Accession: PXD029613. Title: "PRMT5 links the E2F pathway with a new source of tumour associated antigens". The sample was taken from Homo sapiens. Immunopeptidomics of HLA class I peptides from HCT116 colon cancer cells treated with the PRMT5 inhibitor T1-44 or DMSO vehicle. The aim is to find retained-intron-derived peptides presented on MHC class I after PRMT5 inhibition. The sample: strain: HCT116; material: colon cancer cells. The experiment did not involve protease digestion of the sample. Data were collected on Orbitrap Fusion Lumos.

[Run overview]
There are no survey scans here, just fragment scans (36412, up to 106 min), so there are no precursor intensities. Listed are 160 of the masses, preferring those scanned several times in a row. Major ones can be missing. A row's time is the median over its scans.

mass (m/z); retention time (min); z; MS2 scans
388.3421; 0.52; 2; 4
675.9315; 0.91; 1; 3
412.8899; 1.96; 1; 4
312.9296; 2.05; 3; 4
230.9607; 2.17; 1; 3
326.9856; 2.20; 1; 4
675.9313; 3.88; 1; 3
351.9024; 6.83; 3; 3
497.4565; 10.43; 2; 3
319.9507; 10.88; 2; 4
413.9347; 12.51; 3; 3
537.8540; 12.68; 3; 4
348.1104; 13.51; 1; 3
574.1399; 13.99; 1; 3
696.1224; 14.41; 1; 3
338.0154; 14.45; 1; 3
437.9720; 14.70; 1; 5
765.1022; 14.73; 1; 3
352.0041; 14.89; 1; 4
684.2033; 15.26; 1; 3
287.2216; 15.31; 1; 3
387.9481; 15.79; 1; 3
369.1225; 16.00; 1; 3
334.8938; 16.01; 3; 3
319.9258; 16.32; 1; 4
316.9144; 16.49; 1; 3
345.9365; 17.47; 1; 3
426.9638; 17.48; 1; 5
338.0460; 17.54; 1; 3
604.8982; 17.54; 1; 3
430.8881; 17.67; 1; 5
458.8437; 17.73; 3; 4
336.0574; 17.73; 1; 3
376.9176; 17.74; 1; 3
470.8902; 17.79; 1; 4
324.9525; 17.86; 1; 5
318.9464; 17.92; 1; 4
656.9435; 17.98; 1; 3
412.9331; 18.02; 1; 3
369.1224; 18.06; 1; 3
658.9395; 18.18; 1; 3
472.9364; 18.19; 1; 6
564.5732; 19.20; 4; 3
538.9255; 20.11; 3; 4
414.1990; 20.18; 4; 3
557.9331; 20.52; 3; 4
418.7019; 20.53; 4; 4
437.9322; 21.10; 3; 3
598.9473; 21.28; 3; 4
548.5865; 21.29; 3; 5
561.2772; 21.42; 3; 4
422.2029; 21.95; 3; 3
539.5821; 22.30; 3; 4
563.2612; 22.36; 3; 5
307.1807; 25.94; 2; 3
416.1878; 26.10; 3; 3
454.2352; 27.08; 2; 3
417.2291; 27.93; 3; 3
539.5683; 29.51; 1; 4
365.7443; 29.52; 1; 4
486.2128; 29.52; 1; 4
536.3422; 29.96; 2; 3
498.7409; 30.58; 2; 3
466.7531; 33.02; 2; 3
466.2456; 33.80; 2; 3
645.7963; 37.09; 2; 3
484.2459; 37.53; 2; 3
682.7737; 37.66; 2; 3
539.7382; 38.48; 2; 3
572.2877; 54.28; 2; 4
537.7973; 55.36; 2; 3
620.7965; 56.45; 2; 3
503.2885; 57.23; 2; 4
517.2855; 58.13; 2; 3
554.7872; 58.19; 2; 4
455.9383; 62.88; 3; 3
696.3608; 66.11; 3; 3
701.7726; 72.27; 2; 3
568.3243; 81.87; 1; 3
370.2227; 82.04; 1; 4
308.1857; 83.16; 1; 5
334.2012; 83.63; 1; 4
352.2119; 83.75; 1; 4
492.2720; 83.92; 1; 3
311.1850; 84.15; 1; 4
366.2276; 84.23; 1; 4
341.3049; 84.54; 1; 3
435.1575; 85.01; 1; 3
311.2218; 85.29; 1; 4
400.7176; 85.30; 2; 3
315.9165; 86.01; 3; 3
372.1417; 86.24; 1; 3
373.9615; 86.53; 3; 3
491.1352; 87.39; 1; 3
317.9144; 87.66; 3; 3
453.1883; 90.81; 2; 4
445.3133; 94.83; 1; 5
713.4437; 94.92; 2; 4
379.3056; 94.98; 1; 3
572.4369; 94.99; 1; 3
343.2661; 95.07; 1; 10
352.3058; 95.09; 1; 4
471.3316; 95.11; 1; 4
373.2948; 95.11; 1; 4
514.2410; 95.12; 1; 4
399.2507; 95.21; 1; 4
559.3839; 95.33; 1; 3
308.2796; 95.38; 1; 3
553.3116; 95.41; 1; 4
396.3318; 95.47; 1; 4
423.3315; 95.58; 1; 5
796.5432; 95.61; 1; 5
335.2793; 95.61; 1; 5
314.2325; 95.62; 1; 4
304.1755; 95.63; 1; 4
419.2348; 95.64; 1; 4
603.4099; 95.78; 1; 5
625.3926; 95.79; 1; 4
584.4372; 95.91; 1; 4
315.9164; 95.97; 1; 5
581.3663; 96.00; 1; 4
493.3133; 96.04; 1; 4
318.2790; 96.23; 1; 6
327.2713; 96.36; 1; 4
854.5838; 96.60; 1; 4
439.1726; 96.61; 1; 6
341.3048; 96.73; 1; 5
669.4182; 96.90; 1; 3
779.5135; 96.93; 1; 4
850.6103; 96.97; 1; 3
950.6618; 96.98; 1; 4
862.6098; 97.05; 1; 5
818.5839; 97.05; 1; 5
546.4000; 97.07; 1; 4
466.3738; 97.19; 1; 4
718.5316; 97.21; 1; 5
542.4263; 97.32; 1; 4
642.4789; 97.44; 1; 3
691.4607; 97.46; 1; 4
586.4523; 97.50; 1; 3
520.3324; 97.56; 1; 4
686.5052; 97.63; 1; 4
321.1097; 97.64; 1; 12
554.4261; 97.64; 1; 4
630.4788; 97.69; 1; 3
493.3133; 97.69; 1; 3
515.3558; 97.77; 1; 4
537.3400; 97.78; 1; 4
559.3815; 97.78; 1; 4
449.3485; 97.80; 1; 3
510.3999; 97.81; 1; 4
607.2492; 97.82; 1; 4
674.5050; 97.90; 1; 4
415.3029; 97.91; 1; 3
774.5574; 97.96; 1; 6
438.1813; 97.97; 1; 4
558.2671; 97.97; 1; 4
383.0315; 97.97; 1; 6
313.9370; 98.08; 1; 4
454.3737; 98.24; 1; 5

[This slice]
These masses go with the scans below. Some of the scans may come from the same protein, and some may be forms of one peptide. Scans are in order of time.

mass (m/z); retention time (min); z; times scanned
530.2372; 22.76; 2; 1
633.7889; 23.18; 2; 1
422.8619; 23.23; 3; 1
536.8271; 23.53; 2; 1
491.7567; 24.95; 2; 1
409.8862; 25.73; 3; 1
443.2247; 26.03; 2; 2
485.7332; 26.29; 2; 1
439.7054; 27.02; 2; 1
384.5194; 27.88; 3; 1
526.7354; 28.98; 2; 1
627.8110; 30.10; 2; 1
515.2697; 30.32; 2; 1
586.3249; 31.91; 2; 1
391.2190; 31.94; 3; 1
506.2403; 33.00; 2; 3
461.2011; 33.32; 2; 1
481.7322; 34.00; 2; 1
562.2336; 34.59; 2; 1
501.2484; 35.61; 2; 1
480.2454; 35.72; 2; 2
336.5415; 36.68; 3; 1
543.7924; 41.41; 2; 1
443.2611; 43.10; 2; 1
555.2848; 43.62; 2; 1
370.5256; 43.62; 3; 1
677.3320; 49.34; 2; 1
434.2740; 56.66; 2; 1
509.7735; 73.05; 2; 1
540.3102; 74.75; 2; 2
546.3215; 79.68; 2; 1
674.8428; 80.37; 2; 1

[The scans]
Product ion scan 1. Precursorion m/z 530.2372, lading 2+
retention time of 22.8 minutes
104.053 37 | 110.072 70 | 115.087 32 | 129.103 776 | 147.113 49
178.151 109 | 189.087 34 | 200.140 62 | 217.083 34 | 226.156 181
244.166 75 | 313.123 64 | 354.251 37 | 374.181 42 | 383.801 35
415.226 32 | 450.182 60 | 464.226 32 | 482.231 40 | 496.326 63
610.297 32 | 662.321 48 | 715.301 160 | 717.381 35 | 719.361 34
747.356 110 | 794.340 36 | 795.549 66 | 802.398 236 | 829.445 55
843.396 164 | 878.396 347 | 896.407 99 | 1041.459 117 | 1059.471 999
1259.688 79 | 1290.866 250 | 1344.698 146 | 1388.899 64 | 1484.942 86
Annotated peaks: 313.123 [y(2)+ +MY]; 450.182 [y(3)+ +H]; 715.301 [y(5)+ +HQ]; 843.396 [y(6)+ +K]; 217.083 [b(2)+ +SE]; 610.297 [b(5)+ +KHQ]; 747.356 [b(6)+ +H]; 374.181 [b(6)++]; 878.396 [b(7)+ +M]; 464.226 [b(4)-H2O+]; 189.087 [a(2)+]; 719.361 [a(6)+]; 1059.471 [parent+]; 104.053 [imm(M)]; 110.072 [imm(H)]
Best hit: SEKHQHMY [almost certain, 99%]
Source protein: Carnitine O-palmitoyltransferase 1, liver isoform (CPT1A, P50416)

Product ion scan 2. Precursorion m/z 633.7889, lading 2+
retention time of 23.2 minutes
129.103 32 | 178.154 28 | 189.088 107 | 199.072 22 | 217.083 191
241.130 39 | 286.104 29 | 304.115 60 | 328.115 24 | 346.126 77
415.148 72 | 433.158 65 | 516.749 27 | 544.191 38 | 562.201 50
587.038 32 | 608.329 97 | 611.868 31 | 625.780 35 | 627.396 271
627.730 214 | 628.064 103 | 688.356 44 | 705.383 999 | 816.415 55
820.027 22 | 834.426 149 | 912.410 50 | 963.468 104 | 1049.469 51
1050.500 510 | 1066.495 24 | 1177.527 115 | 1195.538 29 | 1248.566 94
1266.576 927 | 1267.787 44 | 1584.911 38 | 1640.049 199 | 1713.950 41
Annotated peaks: 608.329 [y(5)+]; 705.383 [y(6)+ +P]; 834.426 [y(7)+ +E]; 963.468 [y(8)+ +E]; 1050.500 [y(9)+ +S]; 217.083 [b(2)+ +SE]; 304.115 [b(3)+ +S]; 433.158 [b(4)+ +E]; 562.201 [b(5)+ +E]; 912.410 [b(8)+ +PPR]; 1049.469 [b(9)+ +H]; 1177.527 [b(10)+ +Q]; 688.356 [y(6)-NH3+]; 816.415 [y(7)-H2O+]; 516.749 [y(9)-H2O++]; 199.072 [b(2)-H2O+]; 286.104 [b(3)-H2O+]; 415.148 [b(4)-H2O+]; 544.191 [b(5)-H2O+]; 189.088 [a(2)+]; 1266.576 [parent+]; 328.115 [ESE-H2O internal]; 346.126 [ESE internal]
Best hit: SESEEPPRHQA [almost certain, 99%]
Source protein: Protein IWS1 homolog (IWS1, Q96ST2)

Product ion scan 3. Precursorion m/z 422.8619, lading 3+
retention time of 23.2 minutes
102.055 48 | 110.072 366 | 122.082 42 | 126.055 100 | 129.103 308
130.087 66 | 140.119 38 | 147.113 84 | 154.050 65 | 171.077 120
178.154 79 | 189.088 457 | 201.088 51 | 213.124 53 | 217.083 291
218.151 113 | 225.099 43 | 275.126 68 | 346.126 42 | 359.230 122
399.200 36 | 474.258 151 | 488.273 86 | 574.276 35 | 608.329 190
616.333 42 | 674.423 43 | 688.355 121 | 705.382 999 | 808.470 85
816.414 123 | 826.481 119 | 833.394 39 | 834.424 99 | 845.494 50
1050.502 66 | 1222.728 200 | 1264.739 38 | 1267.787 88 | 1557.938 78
The same neutral mass as scan 2, at another charge and at about the same time. The peaks in common include that scan's b(2)+, y(5)+, y(6)+, y(7)+ and y(9)+.
Annotated peaks: 608.329 [y(5)+]; 705.382 [y(6)+ +P]; 834.424 [y(7)+ +E]; 1050.502 [y(9)+ +SE]; 217.083 [b(2)+ +SE]; 201.088 [y(2)-NH3+]; 688.355 [y(6)-NH3+]; 816.414 [y(7)-H2O+]; 189.088 [a(2)+]; 346.126 [ESE internal]; 488.273 [PPRH internal]; 616.333 [PPRHQ internal]; 102.055 [imm(E)]; 110.072 [imm(H)]
Best hit: SESEEPPRHQA [highly likely, 90%]
Source protein: Protein IWS1 homolog (IWS1, Q96ST2)

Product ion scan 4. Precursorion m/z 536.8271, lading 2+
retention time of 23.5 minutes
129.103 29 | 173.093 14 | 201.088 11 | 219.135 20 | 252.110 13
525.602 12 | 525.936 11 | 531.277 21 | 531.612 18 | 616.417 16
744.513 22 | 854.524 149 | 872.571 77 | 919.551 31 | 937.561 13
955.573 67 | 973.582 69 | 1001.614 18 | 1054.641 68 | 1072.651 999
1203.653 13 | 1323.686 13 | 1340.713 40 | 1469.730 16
Annotated peaks: 219.135 [y(2)+ +TV]; 616.417 [y(5)+ +RLK]; 744.513 [y(6)+ +K]; 872.571 [y(7)+ +Q]; 1001.614 [y(8)+ +E]; 201.088 [b(2)+ +AE]; 854.524 [b(7)+]; 955.573 [b(8)+ +T]; 937.561 [b(8)-H2O+]; 173.093 [a(2)+]; 1072.651 [parent+]
Best hit: AEQKRLKTV [almost certain, 99%]
Source protein: Caprin-1 (CAPRIN1, Q14444)

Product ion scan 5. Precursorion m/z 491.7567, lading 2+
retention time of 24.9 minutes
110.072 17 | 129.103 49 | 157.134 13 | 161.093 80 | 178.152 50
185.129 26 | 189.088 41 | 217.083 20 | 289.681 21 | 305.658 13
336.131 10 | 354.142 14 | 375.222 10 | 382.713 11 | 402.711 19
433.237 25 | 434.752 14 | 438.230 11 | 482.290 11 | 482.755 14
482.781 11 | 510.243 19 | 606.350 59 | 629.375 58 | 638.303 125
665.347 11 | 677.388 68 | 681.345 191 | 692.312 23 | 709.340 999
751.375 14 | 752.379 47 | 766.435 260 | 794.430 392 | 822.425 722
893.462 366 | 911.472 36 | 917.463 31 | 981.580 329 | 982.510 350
Annotated peaks: 161.093 [y(2)+ +AA]; 629.375 [y(6)+]; 766.435 [y(7)+ +H]; 217.083 [b(2)+ +SE]; 354.142 [b(3)+ +H]; 510.243 [b(4)+ +R]; 638.303 [b(5)+ +Q]; 709.340 [b(6)+ +A]; 822.425 [b(7)+ +L]; 893.462 [b(8)+ +A]; 336.131 [b(3)-H2O+]; 692.312 [b(6)-NH3+]; 402.711 [b(7)-H2O++]; 438.230 [b(8)-H2O++]; 189.088 [a(2)+]; 681.345 [a(6)+]; 794.430 [a(7)+]; 482.755 [parent-H2O++]; 982.510 [parent+]; 157.134 [AL-CO internal]; 185.129 [AL internal]; 110.072 [imm(H)]
Best hit: SEHRQALAA [almost certain, 99%]
Source protein: OTU domain-containing protein 1 (OTUD1, Q5VV17)

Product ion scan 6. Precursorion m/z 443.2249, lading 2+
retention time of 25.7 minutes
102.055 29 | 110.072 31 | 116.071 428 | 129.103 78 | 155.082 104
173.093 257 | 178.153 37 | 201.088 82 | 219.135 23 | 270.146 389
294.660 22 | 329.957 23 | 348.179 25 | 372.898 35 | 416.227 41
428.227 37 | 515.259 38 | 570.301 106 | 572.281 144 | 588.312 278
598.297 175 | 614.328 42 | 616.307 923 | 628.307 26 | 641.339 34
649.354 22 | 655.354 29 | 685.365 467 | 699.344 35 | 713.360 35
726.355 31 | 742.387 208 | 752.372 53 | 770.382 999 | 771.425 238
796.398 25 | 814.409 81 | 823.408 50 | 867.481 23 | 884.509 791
Annotated peaks: 116.071 [y(1)+ +P]; 173.093 [y(2)+ +G]; 270.146 [y(3)+ +P]; 614.328 [y(6)+ +RST]; 685.365 [y(7)+ +A]; 814.409 [y(8)+ +E]; 201.088 [b(2)+ +AE]; 428.227 [b(4)+ +AR]; 515.259 [b(5)+ +S]; 616.307 [b(6)+ +T]; 713.360 [b(7)+ +P]; 770.382 [b(8)+ +G]; 155.082 [y(2)-H2O+]; 796.398 [y(8)-H2O+]; 598.297 [b(6)-H2O+]; 348.179 [b(7)-H2O++]; 752.372 [b(8)-H2O+]; 588.312 [a(6)+]; 742.387 [a(8)+]; 416.227 [ARST internal]; 102.055 [imm(E)]
Best hit: AEARSTPGP [almost certain, 99%]
Source protein: SCAN domain-containing protein 1 (SCAND1, P57086)

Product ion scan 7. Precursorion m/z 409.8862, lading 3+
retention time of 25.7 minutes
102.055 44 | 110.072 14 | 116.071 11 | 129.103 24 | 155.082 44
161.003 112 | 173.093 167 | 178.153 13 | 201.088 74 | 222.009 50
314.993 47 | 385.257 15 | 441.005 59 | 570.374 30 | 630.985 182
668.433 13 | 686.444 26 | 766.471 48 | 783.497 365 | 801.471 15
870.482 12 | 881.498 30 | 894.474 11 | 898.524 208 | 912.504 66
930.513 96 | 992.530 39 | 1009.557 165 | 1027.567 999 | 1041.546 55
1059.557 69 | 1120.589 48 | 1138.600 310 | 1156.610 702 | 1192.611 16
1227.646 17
Annotated peaks: 116.071 [y(1)+ +P]; 385.257 [y(3)+ +LR]; 570.374 [y(5)+ +GK]; 783.497 [y(7)+ +GR]; 898.524 [y(8)+ +D]; 1027.567 [y(9)+ +E]; 1156.610 [y(10)+ +E]; 201.088 [b(2)+ +AE]; 766.471 [y(7)-NH3+]; 881.498 [y(8)-NH3+]; 1009.557 [y(9)-H2O+]; 1138.600 [y(10)-H2O+]; 173.093 [a(2)+]; 1227.646 [parent+]; 102.055 [imm(E)]
Best hit: AEEDGRGKLRP [almost certain, 99%]
Source protein: Lysine-specific demethylase 4B (KDM4B, O94953)

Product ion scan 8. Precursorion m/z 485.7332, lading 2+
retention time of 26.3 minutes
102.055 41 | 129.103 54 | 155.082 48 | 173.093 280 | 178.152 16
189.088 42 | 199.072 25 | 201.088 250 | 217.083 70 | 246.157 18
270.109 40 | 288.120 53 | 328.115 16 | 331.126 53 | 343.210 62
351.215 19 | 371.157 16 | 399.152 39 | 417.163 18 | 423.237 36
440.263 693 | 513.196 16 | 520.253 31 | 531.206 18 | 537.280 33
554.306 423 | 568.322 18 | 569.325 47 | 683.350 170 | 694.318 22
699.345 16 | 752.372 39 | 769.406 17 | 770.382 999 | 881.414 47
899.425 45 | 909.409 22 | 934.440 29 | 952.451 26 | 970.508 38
Annotated peaks: 246.157 [y(2)+ +RA]; 343.210 [y(3)+ +P]; 440.263 [y(4)+ +P]; 554.306 [y(5)+ +N]; 683.350 [y(6)+ +E]; 770.382 [y(7)+ +S]; 899.425 [y(8)+ +E]; 201.088 [b(2)+ +AE]; 288.120 [b(3)+ +S]; 417.163 [b(4)+ +E]; 531.206 [b(5)+ +N]; 881.414 [b(8)+ +PPR]; 423.237 [y(4)-NH3+]; 537.280 [y(5)-NH3+]; 752.372 [y(7)-H2O+]; 270.109 [b(3)-H2O+]; 399.152 [b(4)-H2O+]; 513.196 [b(5)-H2O+]; 173.093 [a(2)+]; 189.088 [ES-CO internal]; 199.072 [ES-H2O internal]; 217.083 [ES internal]; 331.126 [SEN internal]; 351.215 [PPR internal]; 102.055 [imm(E)]
Best hit: AESENPPRA [almost certain, 99%]
Source protein: Nonsense-mediated mRNA decay factor SMG9 (SMG9, Q9H0W8)

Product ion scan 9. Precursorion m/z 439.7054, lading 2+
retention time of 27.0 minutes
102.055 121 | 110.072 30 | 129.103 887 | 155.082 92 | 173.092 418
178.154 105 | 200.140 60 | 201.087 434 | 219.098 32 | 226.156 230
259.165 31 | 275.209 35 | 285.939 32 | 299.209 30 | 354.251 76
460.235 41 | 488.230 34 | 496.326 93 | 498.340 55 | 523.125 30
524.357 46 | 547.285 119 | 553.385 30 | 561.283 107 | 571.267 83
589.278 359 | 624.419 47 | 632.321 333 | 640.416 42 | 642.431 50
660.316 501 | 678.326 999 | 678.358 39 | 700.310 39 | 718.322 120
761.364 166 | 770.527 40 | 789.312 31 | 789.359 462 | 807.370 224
Annotated peaks: 219.098 [y(2)+ +EA]; 547.285 [y(5)+ +RTA]; 678.326 [y(6)+ +M]; 807.370 [y(7)+ +E]; 201.087 [b(2)+ +AE]; 488.230 [b(4)+ +MR]; 589.278 [b(5)+ +T]; 660.316 [b(6)+ +A]; 789.359 [b(7)+ +E]; 571.267 [b(5)-H2O+]; 173.092 [a(2)+]; 460.235 [a(4)+]; 561.283 [a(5)+]; 632.321 [a(6)+]; 761.364 [a(7)+]; 102.055 [imm(E)]
Best hit: AEMRTAEA [almost certain, 99%]
Source protein: Ubiquitin thioesterase otulin (OTULIN, Q96BN8)

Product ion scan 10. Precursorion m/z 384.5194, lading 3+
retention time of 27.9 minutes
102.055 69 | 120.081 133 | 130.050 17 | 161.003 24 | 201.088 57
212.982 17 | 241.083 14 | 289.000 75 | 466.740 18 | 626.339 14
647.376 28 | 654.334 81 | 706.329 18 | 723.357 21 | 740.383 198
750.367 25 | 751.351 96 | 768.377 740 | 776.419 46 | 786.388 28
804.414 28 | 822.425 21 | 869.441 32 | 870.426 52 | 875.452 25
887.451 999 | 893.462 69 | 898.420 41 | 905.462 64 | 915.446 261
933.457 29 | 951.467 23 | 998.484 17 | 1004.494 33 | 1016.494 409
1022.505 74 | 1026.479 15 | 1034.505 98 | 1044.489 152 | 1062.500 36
Annotated peaks: 893.462 [y(7)+]; 1022.505 [y(8)+ +E]; 786.388 [b(6)+]; 933.457 [b(7)+ +F]; 1062.500 [b(8)+ +E]; 201.088 [y(2)-H2O+]; 875.452 [y(7)-H2O+]; 1004.494 [y(8)-H2O+]; 241.083 [b(2)-H2O+]; 654.334 [b(5)-H2O+]; 768.377 [b(6)-H2O+]; 915.446 [b(7)-H2O+]; 1044.489 [b(8)-H2O+]; 102.055 [a(1)+]; 905.462 [a(7)+]; 1034.505 [a(8)+]; 120.081 [imm(F)]
Best hit: EETRRNFEA [almost certain, 99%]
Source protein: Leucine--tRNA ligase, cytoplasmic (LARS1, Q9P2J5)

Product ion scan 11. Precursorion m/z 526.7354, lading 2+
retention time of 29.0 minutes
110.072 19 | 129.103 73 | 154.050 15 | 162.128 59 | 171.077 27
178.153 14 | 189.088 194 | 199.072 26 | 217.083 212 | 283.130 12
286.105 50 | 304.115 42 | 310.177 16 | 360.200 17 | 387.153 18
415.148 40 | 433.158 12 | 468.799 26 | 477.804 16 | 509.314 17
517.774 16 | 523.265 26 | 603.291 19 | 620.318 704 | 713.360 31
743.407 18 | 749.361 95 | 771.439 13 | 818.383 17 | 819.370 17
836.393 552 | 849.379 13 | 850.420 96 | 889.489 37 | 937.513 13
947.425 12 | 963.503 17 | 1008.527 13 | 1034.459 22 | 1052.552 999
Annotated peaks: 360.200 [y(3)+ +RNA]; 523.265 [y(4)+ +Y]; 620.318 [y(5)+ +P]; 749.361 [y(6)+ +E]; 836.393 [y(7)+ +S]; 217.083 [b(2)+ +SE]; 304.115 [b(3)+ +S]; 433.158 [b(4)+ +E]; 849.379 [b(7)+ +PYR]; 603.291 [y(5)-NH3+]; 818.383 [y(7)-H2O+]; 819.370 [y(7)-NH3+]; 947.425 [y(8)-H2O+]; 199.072 [b(2)-H2O+]; 286.105 [b(3)-H2O+]; 415.148 [b(4)-H2O+]; 189.088 [a(2)+]
Best hit: SESEPYRNA [almost certain, 99%]
Source protein: E3 ubiquitin-protein ligase UBR5 (UBR5, O95071)

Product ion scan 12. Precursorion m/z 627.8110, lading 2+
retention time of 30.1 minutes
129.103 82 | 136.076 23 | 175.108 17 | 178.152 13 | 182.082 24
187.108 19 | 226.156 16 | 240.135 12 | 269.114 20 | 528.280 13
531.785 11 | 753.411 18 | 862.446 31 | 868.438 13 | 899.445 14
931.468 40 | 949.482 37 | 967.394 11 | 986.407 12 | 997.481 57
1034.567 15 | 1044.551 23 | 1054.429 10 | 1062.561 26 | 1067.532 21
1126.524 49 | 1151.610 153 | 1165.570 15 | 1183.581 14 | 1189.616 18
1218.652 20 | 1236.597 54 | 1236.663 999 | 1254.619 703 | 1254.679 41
Annotated peaks: 753.411 [y(6)+]; 868.438 [y(7)+ +D]; 997.481 [y(8)+ +E]; 1126.524 [y(9)+ +E]; 1165.570 [b(9)+]; 240.135 [b(2)-H2O+]; 1254.619 [parent+]
Best hit: KEEDFKRMTA [highly likely, 90%]
Source protein: Carnitine O-palmitoyltransferase 1, liver isoform (CPT1A, P50416)

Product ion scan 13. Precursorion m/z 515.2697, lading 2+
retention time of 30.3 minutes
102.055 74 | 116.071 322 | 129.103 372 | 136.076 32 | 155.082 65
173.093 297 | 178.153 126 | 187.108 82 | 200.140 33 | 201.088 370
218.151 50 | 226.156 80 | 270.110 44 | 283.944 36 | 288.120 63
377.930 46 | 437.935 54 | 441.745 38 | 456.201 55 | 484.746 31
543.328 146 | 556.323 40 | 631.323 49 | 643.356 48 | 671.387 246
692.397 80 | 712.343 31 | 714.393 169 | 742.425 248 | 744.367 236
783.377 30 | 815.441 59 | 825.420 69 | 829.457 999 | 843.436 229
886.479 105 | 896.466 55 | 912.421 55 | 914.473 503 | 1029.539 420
Annotated peaks: 116.071 [y(1)+ +P]; 187.108 [y(2)+ +A]; 543.328 [y(5)+ +TRV]; 671.387 [y(6)+ +Q]; 742.425 [y(7)+ +A]; 829.457 [y(8)+ +S]; 201.088 [b(2)+ +AE]; 288.120 [b(3)+ +S]; 744.367 [b(7)+]; 843.436 [b(8)+ +V]; 914.473 [b(9)+ +A]; 270.110 [b(3)-H2O+]; 825.420 [b(8)-H2O+]; 896.466 [b(9)-H2O+]; 173.093 [a(2)+]; 815.441 [a(8)+]; 886.479 [a(9)+]; 1029.539 [parent+]; 102.055 [imm(E)]
Best hit: AESAQTRVAP [almost certain, 99%]
Source protein: A-kinase anchor protein 8 (AKAP8, O43823)

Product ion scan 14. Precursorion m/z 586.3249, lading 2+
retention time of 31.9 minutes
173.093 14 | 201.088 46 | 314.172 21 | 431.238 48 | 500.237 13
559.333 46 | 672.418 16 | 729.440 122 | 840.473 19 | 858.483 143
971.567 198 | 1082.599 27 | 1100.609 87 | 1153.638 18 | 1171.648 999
Annotated peaks: 431.238 [y(4)+]; 559.333 [y(5)+ +K]; 672.418 [y(6)+ +L]; 729.440 [y(7)+ +G]; 858.483 [y(8)+ +E]; 971.567 [y(9)+ +I]; 1100.609 [y(10)+ +E]; 201.088 [b(2)+ +AE]; 314.172 [b(3)+ +I]; 500.237 [b(5)+ +EG]; 1082.599 [b(10)+]; 840.473 [y(8)-H2O+]; 173.093 [a(2)+]; 1171.648 [parent+]
Best hit: AEIEGLKGQRA [almost certain, 99%]
Source protein: Keratin, type II cytoskeletal 8 (KRT8, P05787) (or a close relative)

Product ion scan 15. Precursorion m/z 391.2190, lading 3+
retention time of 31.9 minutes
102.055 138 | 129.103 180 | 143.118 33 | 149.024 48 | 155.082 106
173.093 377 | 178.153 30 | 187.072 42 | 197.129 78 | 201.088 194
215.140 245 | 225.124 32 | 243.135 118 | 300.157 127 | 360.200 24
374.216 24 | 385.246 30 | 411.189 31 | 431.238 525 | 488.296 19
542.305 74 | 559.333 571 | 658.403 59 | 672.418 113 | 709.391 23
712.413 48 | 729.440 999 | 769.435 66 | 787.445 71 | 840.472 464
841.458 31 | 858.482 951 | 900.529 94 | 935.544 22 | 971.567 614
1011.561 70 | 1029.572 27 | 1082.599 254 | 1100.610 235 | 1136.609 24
The same neutral mass as scan 14, at another charge and at about the same time. Recurring here: that scan's b(10)+, y(4)+, y(5)+, y(6)+, y(7)+, y(8)+, y(9)+ and y(10)+.
Annotated peaks: 374.216 [y(3)+ +QRA]; 431.238 [y(4)+ +G]; 559.333 [y(5)+ +K]; 672.418 [y(6)+ +L]; 729.440 [y(7)+ +G]; 858.482 [y(8)+ +E]; 971.567 [y(9)+ +I]; 1100.610 [y(10)+ +E]; 201.088 [b(2)+ +AE]; 1082.599 [b(10)+]; 542.305 [y(5)-NH3+]; 712.413 [y(7)-NH3+]; 840.472 [y(8)-H2O+]; 841.458 [y(8)-NH3+]; 173.093 [a(2)+]; 187.072 [EG internal]; 215.140 [EI-CO internal]; 225.124 [EI-H2O internal]; 243.135 [EI internal]; 300.157 [IEG internal]; 102.055 [imm(E)]
Best hit: AEIEGLKGQRA [almost certain, 99%]
Source protein: Keratin, type II cytoskeletal 8 (KRT8, P05787) (or a close relative)

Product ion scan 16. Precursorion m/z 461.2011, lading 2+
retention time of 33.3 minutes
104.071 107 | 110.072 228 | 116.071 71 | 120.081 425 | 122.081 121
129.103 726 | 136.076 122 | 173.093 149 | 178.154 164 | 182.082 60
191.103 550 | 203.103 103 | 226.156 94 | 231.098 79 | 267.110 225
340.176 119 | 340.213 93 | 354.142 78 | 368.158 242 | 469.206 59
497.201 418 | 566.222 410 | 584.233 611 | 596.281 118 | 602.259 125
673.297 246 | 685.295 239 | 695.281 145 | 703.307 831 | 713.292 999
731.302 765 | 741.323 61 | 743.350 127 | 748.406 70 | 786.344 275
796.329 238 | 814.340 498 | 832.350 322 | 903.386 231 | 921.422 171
Annotated peaks: 191.103 [y(2)+ +TA]; 231.098 [b(2)+ +TE]; 368.158 [b(3)+ +H]; 497.201 [b(4)+ +E]; 584.233 [b(5)+ +S]; 731.302 [b(6)+ +F]; 832.350 [b(7)+ +T]; 173.093 [y(2)-H2O+]; 673.297 [y(6)-H2O+]; 566.222 [b(5)-H2O+]; 713.292 [b(6)-H2O+]; 814.340 [b(7)-H2O+]; 203.103 [a(2)+]; 469.206 [a(4)+]; 703.307 [a(6)+]; 267.110 [EH internal]; 354.142 [HES internal]; 110.072 [imm(H)]; 120.081 [imm(F)]
Best hit: TEHESFTA [almost certain, 99%]
Source protein: Ras-related protein Ral-B (RALB, P11234)

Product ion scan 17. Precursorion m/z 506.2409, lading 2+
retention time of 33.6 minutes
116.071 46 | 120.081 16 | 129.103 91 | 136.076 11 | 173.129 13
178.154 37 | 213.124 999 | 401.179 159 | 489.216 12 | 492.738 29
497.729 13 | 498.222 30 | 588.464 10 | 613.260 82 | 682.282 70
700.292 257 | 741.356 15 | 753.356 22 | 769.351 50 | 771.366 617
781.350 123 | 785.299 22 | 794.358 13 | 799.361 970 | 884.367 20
Annotated peaks: 116.071 [y(1)+ +P]; 213.124 [y(2)+ +P]; 401.179 [b(3)+ +RED]; 613.260 [b(5)+ +PD]; 700.292 [b(6)+ +S]; 799.361 [b(7)+ +V]; 682.282 [b(6)-H2O+]; 781.350 [b(7)-H2O+]; 771.366 [a(7)+]; 497.729 [parent-NH3++]
Best hit: REDPDSVPP [almost certain, 99%]
Source protein: Sulfiredoxin-1 (SRXN1, Q9BYN0)

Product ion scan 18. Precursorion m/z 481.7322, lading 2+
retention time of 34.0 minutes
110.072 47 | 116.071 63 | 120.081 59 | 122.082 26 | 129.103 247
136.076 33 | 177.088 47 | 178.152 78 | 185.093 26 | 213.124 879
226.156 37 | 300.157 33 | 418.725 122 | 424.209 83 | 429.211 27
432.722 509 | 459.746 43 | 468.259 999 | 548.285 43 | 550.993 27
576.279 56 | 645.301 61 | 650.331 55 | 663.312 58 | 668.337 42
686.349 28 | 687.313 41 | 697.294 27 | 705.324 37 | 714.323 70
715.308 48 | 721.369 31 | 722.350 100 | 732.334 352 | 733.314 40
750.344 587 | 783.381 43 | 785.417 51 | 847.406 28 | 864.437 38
Annotated peaks: 116.071 [y(1)+ +P]; 213.124 [y(2)+ +P]; 300.157 [y(3)+ +S]; 705.324 [y(7)+]; 429.211 [b(4)+]; 576.279 [b(5)+ +F]; 663.312 [b(6)+ +S]; 750.344 [b(7)+ +S]; 847.406 [b(8)+ +P]; 687.313 [y(7)-H2O+]; 645.301 [b(6)-H2O+]; 732.334 [b(7)-H2O+]; 733.314 [b(7)-NH3+]; 548.285 [a(5)+]; 722.350 [a(7)+]; 185.093 [SP internal]; 120.081 [imm(F)]
Best hit: KENGFSSPP [almost certain, 99%]
Source protein: DNA topoisomerase 1 (TOP1, P11387)

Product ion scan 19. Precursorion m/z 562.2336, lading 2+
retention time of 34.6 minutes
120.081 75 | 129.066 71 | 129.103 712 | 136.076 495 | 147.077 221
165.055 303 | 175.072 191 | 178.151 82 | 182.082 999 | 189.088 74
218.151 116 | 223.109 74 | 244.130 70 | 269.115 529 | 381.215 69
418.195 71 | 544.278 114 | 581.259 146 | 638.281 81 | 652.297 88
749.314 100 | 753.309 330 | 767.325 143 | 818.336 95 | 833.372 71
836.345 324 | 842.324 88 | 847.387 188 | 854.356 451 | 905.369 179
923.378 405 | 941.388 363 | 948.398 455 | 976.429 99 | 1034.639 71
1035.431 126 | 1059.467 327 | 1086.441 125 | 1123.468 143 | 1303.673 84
Annotated peaks: 218.151 [y(2)+ +KA]; 381.215 [y(3)+ +Y]; 544.278 [y(4)+ +Y]; 847.387 [y(7)+ +DST]; 976.429 [y(8)+ +E]; 842.324 [b(7)-CH4SO+]; 1123.468 [parent+]; 136.076 [imm(Y)]
Best hit: M[+15.9949]EDSTYYKA [highly likely, 90%]
Source protein: Focal adhesion kinase 1 (PTK2, Q05397)
Probably co-isolated: SSDKYGDTSY (2+), giving 175.072 [b(2)+]; 182.082 [y(1)+]; 269.115 [y(2)+]; 418.195 [b(4)+]; 581.259 [b(5)+]; 638.281 [b(6)+]; 753.309 [b(7)+]; 833.372 [y(7)+]; 854.356 [b(8)+]; 941.388 [b(9)+]; 948.398 [y(8)+]; 1035.431 [y(9)+]

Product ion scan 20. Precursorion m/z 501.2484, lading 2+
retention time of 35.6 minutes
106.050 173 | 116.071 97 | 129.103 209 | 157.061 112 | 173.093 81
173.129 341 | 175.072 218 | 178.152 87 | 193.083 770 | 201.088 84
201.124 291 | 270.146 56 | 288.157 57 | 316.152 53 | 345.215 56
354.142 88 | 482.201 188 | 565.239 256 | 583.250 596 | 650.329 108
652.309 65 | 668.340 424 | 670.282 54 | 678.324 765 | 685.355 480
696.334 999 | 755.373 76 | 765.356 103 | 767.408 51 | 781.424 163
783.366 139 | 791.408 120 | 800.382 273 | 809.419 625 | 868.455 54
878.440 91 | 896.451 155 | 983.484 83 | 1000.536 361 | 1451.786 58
Annotated peaks: 106.050 [y(1)+ +S]; 193.083 [y(2)+ +S]; 354.142 [b(3)+ +SEH]; 482.201 [b(4)+ +Q]; 583.250 [b(5)+ +T]; 696.334 [b(6)+ +I]; 809.419 [b(7)+ +L]; 896.451 [b(8)+ +S]; 175.072 [y(2)-H2O+]; 288.157 [y(3)-H2O+]; 767.408 [y(7)-H2O+]; 565.239 [b(5)-H2O+]; 678.324 [b(6)-H2O+]; 791.408 [b(7)-H2O+]; 878.440 [b(8)-H2O+]; 668.340 [a(6)+]; 781.424 [a(7)+]; 868.455 [a(8)+]; 173.129 [LS-CO internal]; 201.124 [LS internal]
Best hit: SEHQTILSS [almost certain, 99%]
Source protein: E3 ubiquitin-protein ligase MARCHF7 (MARCHF7, Q9H992)

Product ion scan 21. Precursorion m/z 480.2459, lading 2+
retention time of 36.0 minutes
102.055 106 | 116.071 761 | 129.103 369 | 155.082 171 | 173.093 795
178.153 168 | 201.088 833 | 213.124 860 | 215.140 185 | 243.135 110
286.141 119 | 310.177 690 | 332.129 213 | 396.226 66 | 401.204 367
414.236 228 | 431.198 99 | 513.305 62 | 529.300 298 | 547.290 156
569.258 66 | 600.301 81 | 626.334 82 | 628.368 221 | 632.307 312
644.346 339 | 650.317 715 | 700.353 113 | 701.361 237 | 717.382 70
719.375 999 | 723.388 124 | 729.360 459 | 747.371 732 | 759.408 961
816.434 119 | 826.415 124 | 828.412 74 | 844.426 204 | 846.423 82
Annotated peaks: 116.071 [y(1)+ +P]; 401.204 [y(4)+ +PST]; 529.300 [y(5)+ +K]; 628.368 [y(6)+ +V]; 759.408 [y(7)+ +M]; 201.088 [b(2)+ +AE]; 332.129 [b(3)+ +M]; 431.198 [b(4)+ +V]; 844.426 [b(8)+]; 286.141 [y(3)-H2O+]; 826.415 [b(8)-H2O+]; 173.093 [a(2)+]; 816.434 [a(8)+]; 414.236 [KPST internal]; 102.055 [imm(E)]
Best hit: AEMVKPSTP [almost certain, 99%]
Source protein: Nonsense-mediated mRNA decay factor SMG9 (SMG9, Q9H0W8)

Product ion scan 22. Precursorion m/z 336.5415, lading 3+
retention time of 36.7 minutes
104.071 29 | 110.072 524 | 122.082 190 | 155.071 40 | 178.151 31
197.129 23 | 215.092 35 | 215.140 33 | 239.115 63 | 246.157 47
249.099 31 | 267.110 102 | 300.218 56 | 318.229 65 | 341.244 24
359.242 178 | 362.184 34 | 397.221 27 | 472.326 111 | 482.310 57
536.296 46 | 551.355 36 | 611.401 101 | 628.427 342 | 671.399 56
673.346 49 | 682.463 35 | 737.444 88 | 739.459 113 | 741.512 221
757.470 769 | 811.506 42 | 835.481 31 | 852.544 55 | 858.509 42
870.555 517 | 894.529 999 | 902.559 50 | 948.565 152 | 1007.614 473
Annotated peaks: 359.242 [y(3)+ +ARL]; 472.326 [y(4)+ +I]; 628.427 [y(5)+ +R]; 741.512 [y(6)+ +L]; 870.555 [y(7)+ +E]; 267.110 [b(2)+ +HE]; 536.296 [b(4)+ +LR]; 611.401 [y(5)-NH3+]; 852.544 [y(7)-H2O+]; 249.099 [b(2)-H2O+]; 362.184 [b(3)-H2O+]; 858.509 [b(7)-H2O+]; 239.115 [a(2)+]; 1007.614 [parent+]; 110.072 [imm(H)]
Best hit: HELRIARL [highly likely, 95%]
Source protein: Small ribosomal subunit protein mS26 (MRPS26, Q9BYN8)

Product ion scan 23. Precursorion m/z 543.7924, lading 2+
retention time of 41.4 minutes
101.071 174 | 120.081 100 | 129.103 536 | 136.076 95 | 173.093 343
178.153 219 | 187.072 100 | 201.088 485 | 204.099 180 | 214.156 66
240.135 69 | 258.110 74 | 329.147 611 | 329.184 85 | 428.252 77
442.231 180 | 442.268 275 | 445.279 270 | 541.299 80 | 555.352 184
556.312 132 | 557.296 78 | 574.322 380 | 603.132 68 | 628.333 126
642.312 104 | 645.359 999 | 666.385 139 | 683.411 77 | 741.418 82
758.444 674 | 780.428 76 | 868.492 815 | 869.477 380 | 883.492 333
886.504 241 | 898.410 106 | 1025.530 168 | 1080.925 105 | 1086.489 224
Annotated peaks: 204.099 [y(2)+ +NA]; 445.279 [y(4)+ +KI]; 574.322 [y(5)+ +E]; 645.359 [y(6)+ +A]; 758.444 [y(7)+ +L]; 886.504 [y(8)+ +Q]; 201.088 [b(2)+ +AE]; 329.147 [b(3)+ +Q]; 442.231 [b(4)+ +L]; 642.312 [b(6)+ +AE]; 883.492 [b(8)+ +KI]; 187.072 [y(2)-NH3+]; 428.252 [y(4)-NH3+]; 556.312 [y(5)-H2O+]; 557.296 [y(5)-NH3+]; 628.333 [y(6)-NH3+]; 741.418 [y(7)-NH3+]; 868.492 [y(8)-H2O+]; 869.477 [y(8)-NH3+]; 173.093 [a(2)+]; 258.110 [EQ internal]; 329.184 [AEK internal]; 442.268 [LAEK internal]; 101.071 [imm(Q)]
Best hit: AEQLAEKINA [almost certain, 99%]
Source protein: Probable ATP-dependent RNA helicase DDX46 (DDX46, Q7L014)

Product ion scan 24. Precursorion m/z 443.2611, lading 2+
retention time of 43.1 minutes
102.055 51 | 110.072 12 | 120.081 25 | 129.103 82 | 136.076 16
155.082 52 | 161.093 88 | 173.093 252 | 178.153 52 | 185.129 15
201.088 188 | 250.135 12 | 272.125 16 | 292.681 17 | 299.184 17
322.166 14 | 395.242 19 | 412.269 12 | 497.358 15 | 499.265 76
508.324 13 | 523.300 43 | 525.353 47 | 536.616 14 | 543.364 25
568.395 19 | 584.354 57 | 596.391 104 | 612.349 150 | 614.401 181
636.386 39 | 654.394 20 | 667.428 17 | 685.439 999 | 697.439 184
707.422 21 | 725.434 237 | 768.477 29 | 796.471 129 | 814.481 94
Annotated peaks: 161.093 [y(2)+ +AA]; 543.364 [y(5)+ +RIL]; 614.401 [y(6)+ +A]; 685.439 [y(7)+ +A]; 814.481 [y(8)+ +E]; 201.088 [b(2)+ +AE]; 272.125 [b(3)+ +A]; 499.265 [b(5)+ +AR]; 250.135 [b(5)++]; 612.349 [b(6)+ +I]; 725.434 [b(7)+ +L]; 796.471 [b(8)+ +A]; 707.422 [b(7)-H2O+]; 173.093 [a(2)+]; 584.354 [a(6)+]; 697.439 [a(7)+]; 768.477 [a(8)+]; 185.129 [LA internal]; 299.184 [AAR internal]; 412.269 [AARI internal]; 102.055 [imm(E)]
Best hit: AEAARILAA [almost certain, 99%]
Source protein: DNA repair protein complementing XP-C cells (XPC, Q01831)

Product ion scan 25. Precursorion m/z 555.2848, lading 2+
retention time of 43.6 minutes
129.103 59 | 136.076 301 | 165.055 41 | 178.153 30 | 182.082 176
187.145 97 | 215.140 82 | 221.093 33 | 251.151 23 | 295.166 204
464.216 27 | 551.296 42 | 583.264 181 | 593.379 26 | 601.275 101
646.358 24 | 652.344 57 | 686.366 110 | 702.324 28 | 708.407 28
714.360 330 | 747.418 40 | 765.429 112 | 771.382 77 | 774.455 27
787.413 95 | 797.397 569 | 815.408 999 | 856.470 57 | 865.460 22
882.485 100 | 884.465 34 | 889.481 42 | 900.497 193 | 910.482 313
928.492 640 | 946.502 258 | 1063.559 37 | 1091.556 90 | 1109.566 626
Annotated peaks: 182.082 [y(1)+ +Y]; 295.166 [y(2)+ +L]; 646.358 [y(5)+ +HIT]; 774.455 [y(6)+ +K]; 889.481 [y(7)+ +D]; 946.502 [y(8)+ +G]; 221.093 [b(2)+ +YG]; 464.216 [b(4)+ +DK]; 601.275 [b(5)+ +H]; 714.360 [b(6)+ +I]; 815.408 [b(7)+ +T]; 928.492 [b(8)+ +L]; 583.264 [b(5)-H2O+]; 797.397 [b(7)-H2O+]; 910.482 [b(8)-H2O+]; 686.366 [a(6)+]; 787.413 [a(7)+]; 900.497 [a(8)+]; 1109.566 [parent+]; 187.145 [IT-CO internal]; 215.140 [IT internal]; 251.151 [HI internal]; 136.076 [imm(Y)]
Best hit: YGDKHITLY [almost certain, 99%]
Source protein: Transcription elongation factor SPT6 (SUPT6H, Q7KZ85)

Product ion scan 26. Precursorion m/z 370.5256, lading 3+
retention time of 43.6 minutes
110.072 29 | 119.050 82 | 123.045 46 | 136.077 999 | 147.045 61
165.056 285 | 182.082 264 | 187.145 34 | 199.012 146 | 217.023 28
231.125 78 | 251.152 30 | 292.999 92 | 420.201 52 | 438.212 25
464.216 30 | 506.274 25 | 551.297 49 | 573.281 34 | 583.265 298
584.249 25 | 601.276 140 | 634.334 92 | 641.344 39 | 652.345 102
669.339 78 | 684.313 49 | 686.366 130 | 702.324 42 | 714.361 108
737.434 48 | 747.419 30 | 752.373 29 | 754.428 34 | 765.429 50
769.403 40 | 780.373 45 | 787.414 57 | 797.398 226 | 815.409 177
Same neutral mass as scan 25, in a different charge state and at about the same time. The peaks in common include that scan's b(4)+, b(5)+, b(6)+, b(7)+ and y(1)+.
Annotated peaks: 182.082 [y(1)+ +Y]; 464.216 [b(4)+]; 601.276 [b(5)+ +H]; 714.361 [b(6)+ +I]; 815.409 [b(7)+ +T]; 583.265 [b(5)-H2O+]; 584.249 [b(5)-NH3+]; 797.398 [b(7)-H2O+]; 573.281 [a(5)+]; 686.366 [a(6)+]; 787.414 [a(7)+]; 251.152 [HI internal]; 438.212 [GDKH internal]; 110.072 [imm(H)]; 136.077 [imm(Y)]
Best hit: YGDKHITLY [almost certain, 99%]
Source protein: Transcription elongation factor SPT6 (SUPT6H, Q7KZ85)

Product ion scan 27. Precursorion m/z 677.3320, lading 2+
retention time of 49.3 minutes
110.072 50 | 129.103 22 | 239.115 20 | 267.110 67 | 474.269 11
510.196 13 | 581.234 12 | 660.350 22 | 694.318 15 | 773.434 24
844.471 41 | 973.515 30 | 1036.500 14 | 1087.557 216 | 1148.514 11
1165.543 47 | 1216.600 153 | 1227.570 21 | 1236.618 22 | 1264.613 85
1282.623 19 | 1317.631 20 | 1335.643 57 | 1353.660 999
Annotated peaks: 474.269 [y(4)+]; 660.350 [y(5)+ +W]; 773.434 [y(6)+ +L]; 844.471 [y(7)+ +A]; 973.515 [y(8)+ +E]; 1087.557 [y(9)+ +N]; 1216.600 [y(10)+ +E]; 267.110 [b(2)+ +HE]; 510.196 [b(4)+ +NE]; 581.234 [b(5)+ +A]; 694.318 [b(6)+ +L]; 1036.500 [b(8)+ +WR]; 1165.543 [b(9)+ +E]; 1264.613 [b(10)+ +V]; 1148.514 [b(9)-NH3+]; 239.115 [a(2)+]; 1236.618 [a(10)+]; 1353.660 [parent+]; 110.072 [imm(H)]
Best hit: HENEALWREVA [almost certain, 99%]
Source protein: Heat shock factor protein 1 (HSF1, Q00613)

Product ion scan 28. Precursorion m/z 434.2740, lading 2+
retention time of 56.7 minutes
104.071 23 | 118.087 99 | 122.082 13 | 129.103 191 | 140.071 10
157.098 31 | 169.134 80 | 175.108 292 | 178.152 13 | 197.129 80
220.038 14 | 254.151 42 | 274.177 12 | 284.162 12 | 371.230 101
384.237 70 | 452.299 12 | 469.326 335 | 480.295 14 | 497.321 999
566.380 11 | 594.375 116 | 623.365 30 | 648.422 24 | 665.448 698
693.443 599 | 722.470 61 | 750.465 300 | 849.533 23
Annotated peaks: 118.087 [y(1)+ +V]; 175.108 [y(2)+ +G]; 274.177 [y(3)+ +V]; 371.230 [y(4)+ +P]; 384.237 [b(4)+]; 497.321 [b(5)+ +I]; 594.375 [b(6)+ +P]; 693.443 [b(7)+ +V]; 750.465 [b(8)+ +G]; 157.098 [y(2)-H2O+]; 480.295 [b(5)-NH3+]; 469.326 [a(5)+]; 566.380 [a(6)+]; 665.448 [a(7)+]; 722.470 [a(8)+]; 169.134 [PV-CO internal]; 197.129 [PV internal]; 254.151 [PVG internal]
Best hit: RLGGIPVGV [almost certain, 99%]
Source protein: Acetyl-CoA carboxylase 1 (ACACA, Q13085) (or a close relative)

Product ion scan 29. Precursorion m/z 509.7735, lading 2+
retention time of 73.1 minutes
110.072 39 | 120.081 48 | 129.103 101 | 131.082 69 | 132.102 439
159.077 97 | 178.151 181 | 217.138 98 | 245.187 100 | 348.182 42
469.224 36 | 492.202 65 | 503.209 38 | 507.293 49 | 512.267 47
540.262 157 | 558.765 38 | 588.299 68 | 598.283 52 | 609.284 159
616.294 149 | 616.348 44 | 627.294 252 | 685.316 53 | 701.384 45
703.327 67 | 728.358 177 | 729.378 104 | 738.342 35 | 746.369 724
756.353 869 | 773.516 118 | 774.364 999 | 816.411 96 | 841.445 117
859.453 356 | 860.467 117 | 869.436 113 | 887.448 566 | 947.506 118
Annotated peaks: 132.102 [y(1)+ +L]; 245.187 [y(2)+ +I]; 616.348 [y(5)+ +HSF]; 860.467 [y(7)+ +LM]; 947.506 [y(8)+ +S]; 159.077 [b(2)+ +AS]; 540.262 [b(5)+ +LMH]; 627.294 [b(6)+ +S]; 774.364 [b(7)+ +F]; 887.448 [b(8)+ +I]; 729.378 [y(6)-H2O+]; 609.284 [b(6)-H2O+]; 756.353 [b(7)-H2O+]; 869.436 [b(8)-H2O+]; 131.082 [a(2)+]; 512.267 [a(5)+]; 746.369 [a(7)+]; 859.453 [a(8)+]; 469.224 [SLMH internal]; 503.209 [MHSF internal]; 110.072 [imm(H)]; 120.081 [imm(F)]
Best hit: ASLMHSFIL [almost certain, 99%]
Source protein: Dynein light chain roadblock-type 1 (DYNLRB1, Q9NP97)

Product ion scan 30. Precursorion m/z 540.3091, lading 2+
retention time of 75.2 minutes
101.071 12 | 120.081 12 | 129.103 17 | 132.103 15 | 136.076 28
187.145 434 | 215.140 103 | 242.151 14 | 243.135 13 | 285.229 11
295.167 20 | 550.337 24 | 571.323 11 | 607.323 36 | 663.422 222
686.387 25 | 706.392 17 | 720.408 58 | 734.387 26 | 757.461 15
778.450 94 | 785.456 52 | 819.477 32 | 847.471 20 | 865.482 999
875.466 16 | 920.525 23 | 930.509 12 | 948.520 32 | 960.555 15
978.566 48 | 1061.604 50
Annotated peaks: 132.103 [y(1)+ +L]; 295.167 [y(2)+ +Y]; 550.337 [y(4)+ +RV]; 663.422 [y(5)+ +L]; 778.450 [y(6)+ +D]; 865.482 [y(7)+ +S]; 978.566 [y(8)+ +L]; 215.140 [b(2)+ +TL]; 686.387 [b(6)+]; 785.456 [b(7)+ +V]; 948.520 [b(8)+ +Y]; 847.471 [y(7)-H2O+]; 960.555 [y(8)-H2O+]; 930.509 [b(8)-H2O+]; 187.145 [a(2)+]; 757.461 [a(7)+]; 920.525 [a(8)+]; 136.076 [imm(Y)]
Best hit: TLSDLRVYL [almost certain, 99%]
Source protein: Sulfiredoxin-1 (SRXN1, Q9BYN0)

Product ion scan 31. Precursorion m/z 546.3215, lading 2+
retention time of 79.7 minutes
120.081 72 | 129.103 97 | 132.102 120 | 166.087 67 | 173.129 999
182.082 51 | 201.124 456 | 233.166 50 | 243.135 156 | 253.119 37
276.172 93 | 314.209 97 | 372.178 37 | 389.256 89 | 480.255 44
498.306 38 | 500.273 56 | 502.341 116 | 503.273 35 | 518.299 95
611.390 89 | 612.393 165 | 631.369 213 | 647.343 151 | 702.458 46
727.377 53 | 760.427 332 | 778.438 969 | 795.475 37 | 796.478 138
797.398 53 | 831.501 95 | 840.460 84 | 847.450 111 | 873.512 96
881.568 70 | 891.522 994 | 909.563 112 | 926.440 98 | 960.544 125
Annotated peaks: 132.102 [y(1)+ +L]; 503.273 [y(4)+ +LEE]; 631.369 [y(5)+ +K]; 778.438 [y(6)+ +F]; 891.522 [y(7)+ +I]; 201.124 [b(2)+ +SL]; 314.209 [b(3)+ +I]; 702.458 [b(6)+ +FKL]; 831.501 [b(7)+ +E]; 960.544 [b(8)+ +E]; 243.135 [y(2)-H2O+]; 372.178 [y(3)-H2O+]; 760.427 [y(6)-H2O+]; 873.512 [y(7)-H2O+]; 173.129 [a(2)+]; 276.172 [FK internal]; 389.256 [IFK internal]; 500.273 [KLEE internal]; 502.341 [LIFK internal]; 518.299 [FKLE internal]; 120.081 [imm(F)]
Best hit: SLIFKLEEL [almost certain, 99%]
Source protein: Solute carrier family 35 member C2 (SLC35C2, Q9NQQ7)

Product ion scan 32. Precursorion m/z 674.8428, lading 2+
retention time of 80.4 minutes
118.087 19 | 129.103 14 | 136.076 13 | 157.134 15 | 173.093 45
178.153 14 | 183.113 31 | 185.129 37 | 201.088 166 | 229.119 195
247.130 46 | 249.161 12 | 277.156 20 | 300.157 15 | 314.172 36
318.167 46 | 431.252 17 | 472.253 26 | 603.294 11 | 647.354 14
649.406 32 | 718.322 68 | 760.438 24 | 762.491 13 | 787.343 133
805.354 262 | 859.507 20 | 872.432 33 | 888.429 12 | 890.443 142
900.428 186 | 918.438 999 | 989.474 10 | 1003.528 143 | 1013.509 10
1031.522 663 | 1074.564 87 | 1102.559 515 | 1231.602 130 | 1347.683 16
Annotated peaks: 118.087 [y(1)+ +V]; 247.130 [y(2)+ +E]; 318.167 [y(3)+ +A]; 431.252 [y(4)+ +I]; 472.253 [b(4)+]; 603.294 [b(5)+ +M]; 718.322 [b(6)+ +D]; 805.354 [b(7)+ +S]; 918.438 [b(8)+ +I]; 1031.522 [b(9)+ +I]; 1102.559 [b(10)+ +A]; 1231.602 [b(11)+ +E]; 229.119 [y(2)-H2O+]; 300.157 [y(3)-H2O+]; 787.343 [b(7)-H2O+]; 900.428 [b(8)-H2O+]; 1013.509 [b(9)-H2O+]; 890.443 [a(8)+]; 1003.528 [a(9)+]; 1074.564 [a(10)+]; 157.134 [IA-CO internal]; 173.093 [AE-CO internal]; 185.129 [IA internal]; 201.088 [AE internal]; 314.172 [IAE internal]
Best hit: RSLDMDSIIAEV [almost certain, 99%]
Source protein: Keratin, type II cytoskeletal 8 (KRT8, P05787) (or a close relative)

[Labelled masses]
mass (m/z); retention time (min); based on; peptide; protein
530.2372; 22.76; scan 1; SEKHQHMY; CPT1A
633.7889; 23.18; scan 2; SESEEPPRHQA; IWS1
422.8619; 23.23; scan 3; SESEEPPRHQA; IWS1
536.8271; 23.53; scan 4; AEQKRLKTV; CAPRIN1
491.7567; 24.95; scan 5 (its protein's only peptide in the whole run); SEHRQALAA; OTUD1 (rests on one peptide)
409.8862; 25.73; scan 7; AEEDGRGKLRP; KDM4B
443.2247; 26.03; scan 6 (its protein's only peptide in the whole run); AEARSTPGP; SCAND1 (rests on one peptide)
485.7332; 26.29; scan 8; AESENPPRA; SMG9
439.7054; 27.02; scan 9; AEMRTAEA; OTULIN
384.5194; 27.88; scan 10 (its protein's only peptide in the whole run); EETRRNFEA; LARS1 (rests on one peptide)
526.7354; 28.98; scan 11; SESEPYRNA; UBR5
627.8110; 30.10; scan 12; KEEDFKRMTA; CPT1A
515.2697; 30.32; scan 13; AESAQTRVAP; AKAP8
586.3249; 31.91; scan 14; AEIEGLKGQRA; KRT8 (or a close relative)
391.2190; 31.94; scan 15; AEIEGLKGQRA; KRT8 (or a close relative)
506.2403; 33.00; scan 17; REDPDSVPP; SRXN1
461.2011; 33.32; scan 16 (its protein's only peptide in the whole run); TEHESFTA; RALB (rests on one peptide)
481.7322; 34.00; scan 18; KENGFSSPP; TOP1
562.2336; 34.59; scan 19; M[+15.9949]EDSTYYKA; PTK2
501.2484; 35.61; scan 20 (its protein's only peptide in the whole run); SEHQTILSS; MARCHF7 (rests on one peptide)
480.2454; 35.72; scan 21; AEMVKPSTP; SMG9
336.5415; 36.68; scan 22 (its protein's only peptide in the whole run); HELRIARL; MRPS26 (rests on one peptide)
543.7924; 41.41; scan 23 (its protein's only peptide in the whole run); AEQLAEKINA; DDX46 (rests on one peptide)
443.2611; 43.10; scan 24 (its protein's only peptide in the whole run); AEAARILAA; XPC (rests on one peptide)
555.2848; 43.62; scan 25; YGDKHITLY; SUPT6H
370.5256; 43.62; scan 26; YGDKHITLY; SUPT6H
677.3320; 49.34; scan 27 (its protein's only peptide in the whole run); HENEALWREVA; HSF1 (rests on one peptide)
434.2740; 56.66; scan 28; RLGGIPVGV; ACACA (or a close relative)
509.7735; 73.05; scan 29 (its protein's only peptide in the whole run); ASLMHSFIL; DYNLRB1 (rests on one peptide)
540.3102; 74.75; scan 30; TLSDLRVYL; SRXN1
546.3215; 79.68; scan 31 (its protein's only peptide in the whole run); SLIFKLEEL; SLC35C2 (rests on one peptide)
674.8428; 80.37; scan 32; RSLDMDSIIAEV; KRT8 (or a close relative)

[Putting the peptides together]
- Scans 1 and 12: 2 peptides of Carnitine O-palmitoyltransferase 1, liver isoform (CPT1A, P50416). These scans cover residues 195-204 and 637-644 of its 773 residues.
- Scans 8 and 21: 2 peptides of Nonsense-mediated mRNA decay factor SMG9 (SMG9, Q9H0W8). These scans cover residues 337-345 and 438-446 of its 520 residues.
- Scans 14, 15 and 32: 2 peptides of Keratin, type II cytoskeletal 8 (KRT8, P05787). These scans cover residues 252-263 and 319-329 of its 483 residues.
- Scans 17 and 30: 2 peptides of Sulfiredoxin-1 (SRXN1, Q9BYN0). These scans cover residues 70-78 and 121-129 of its 137 residues.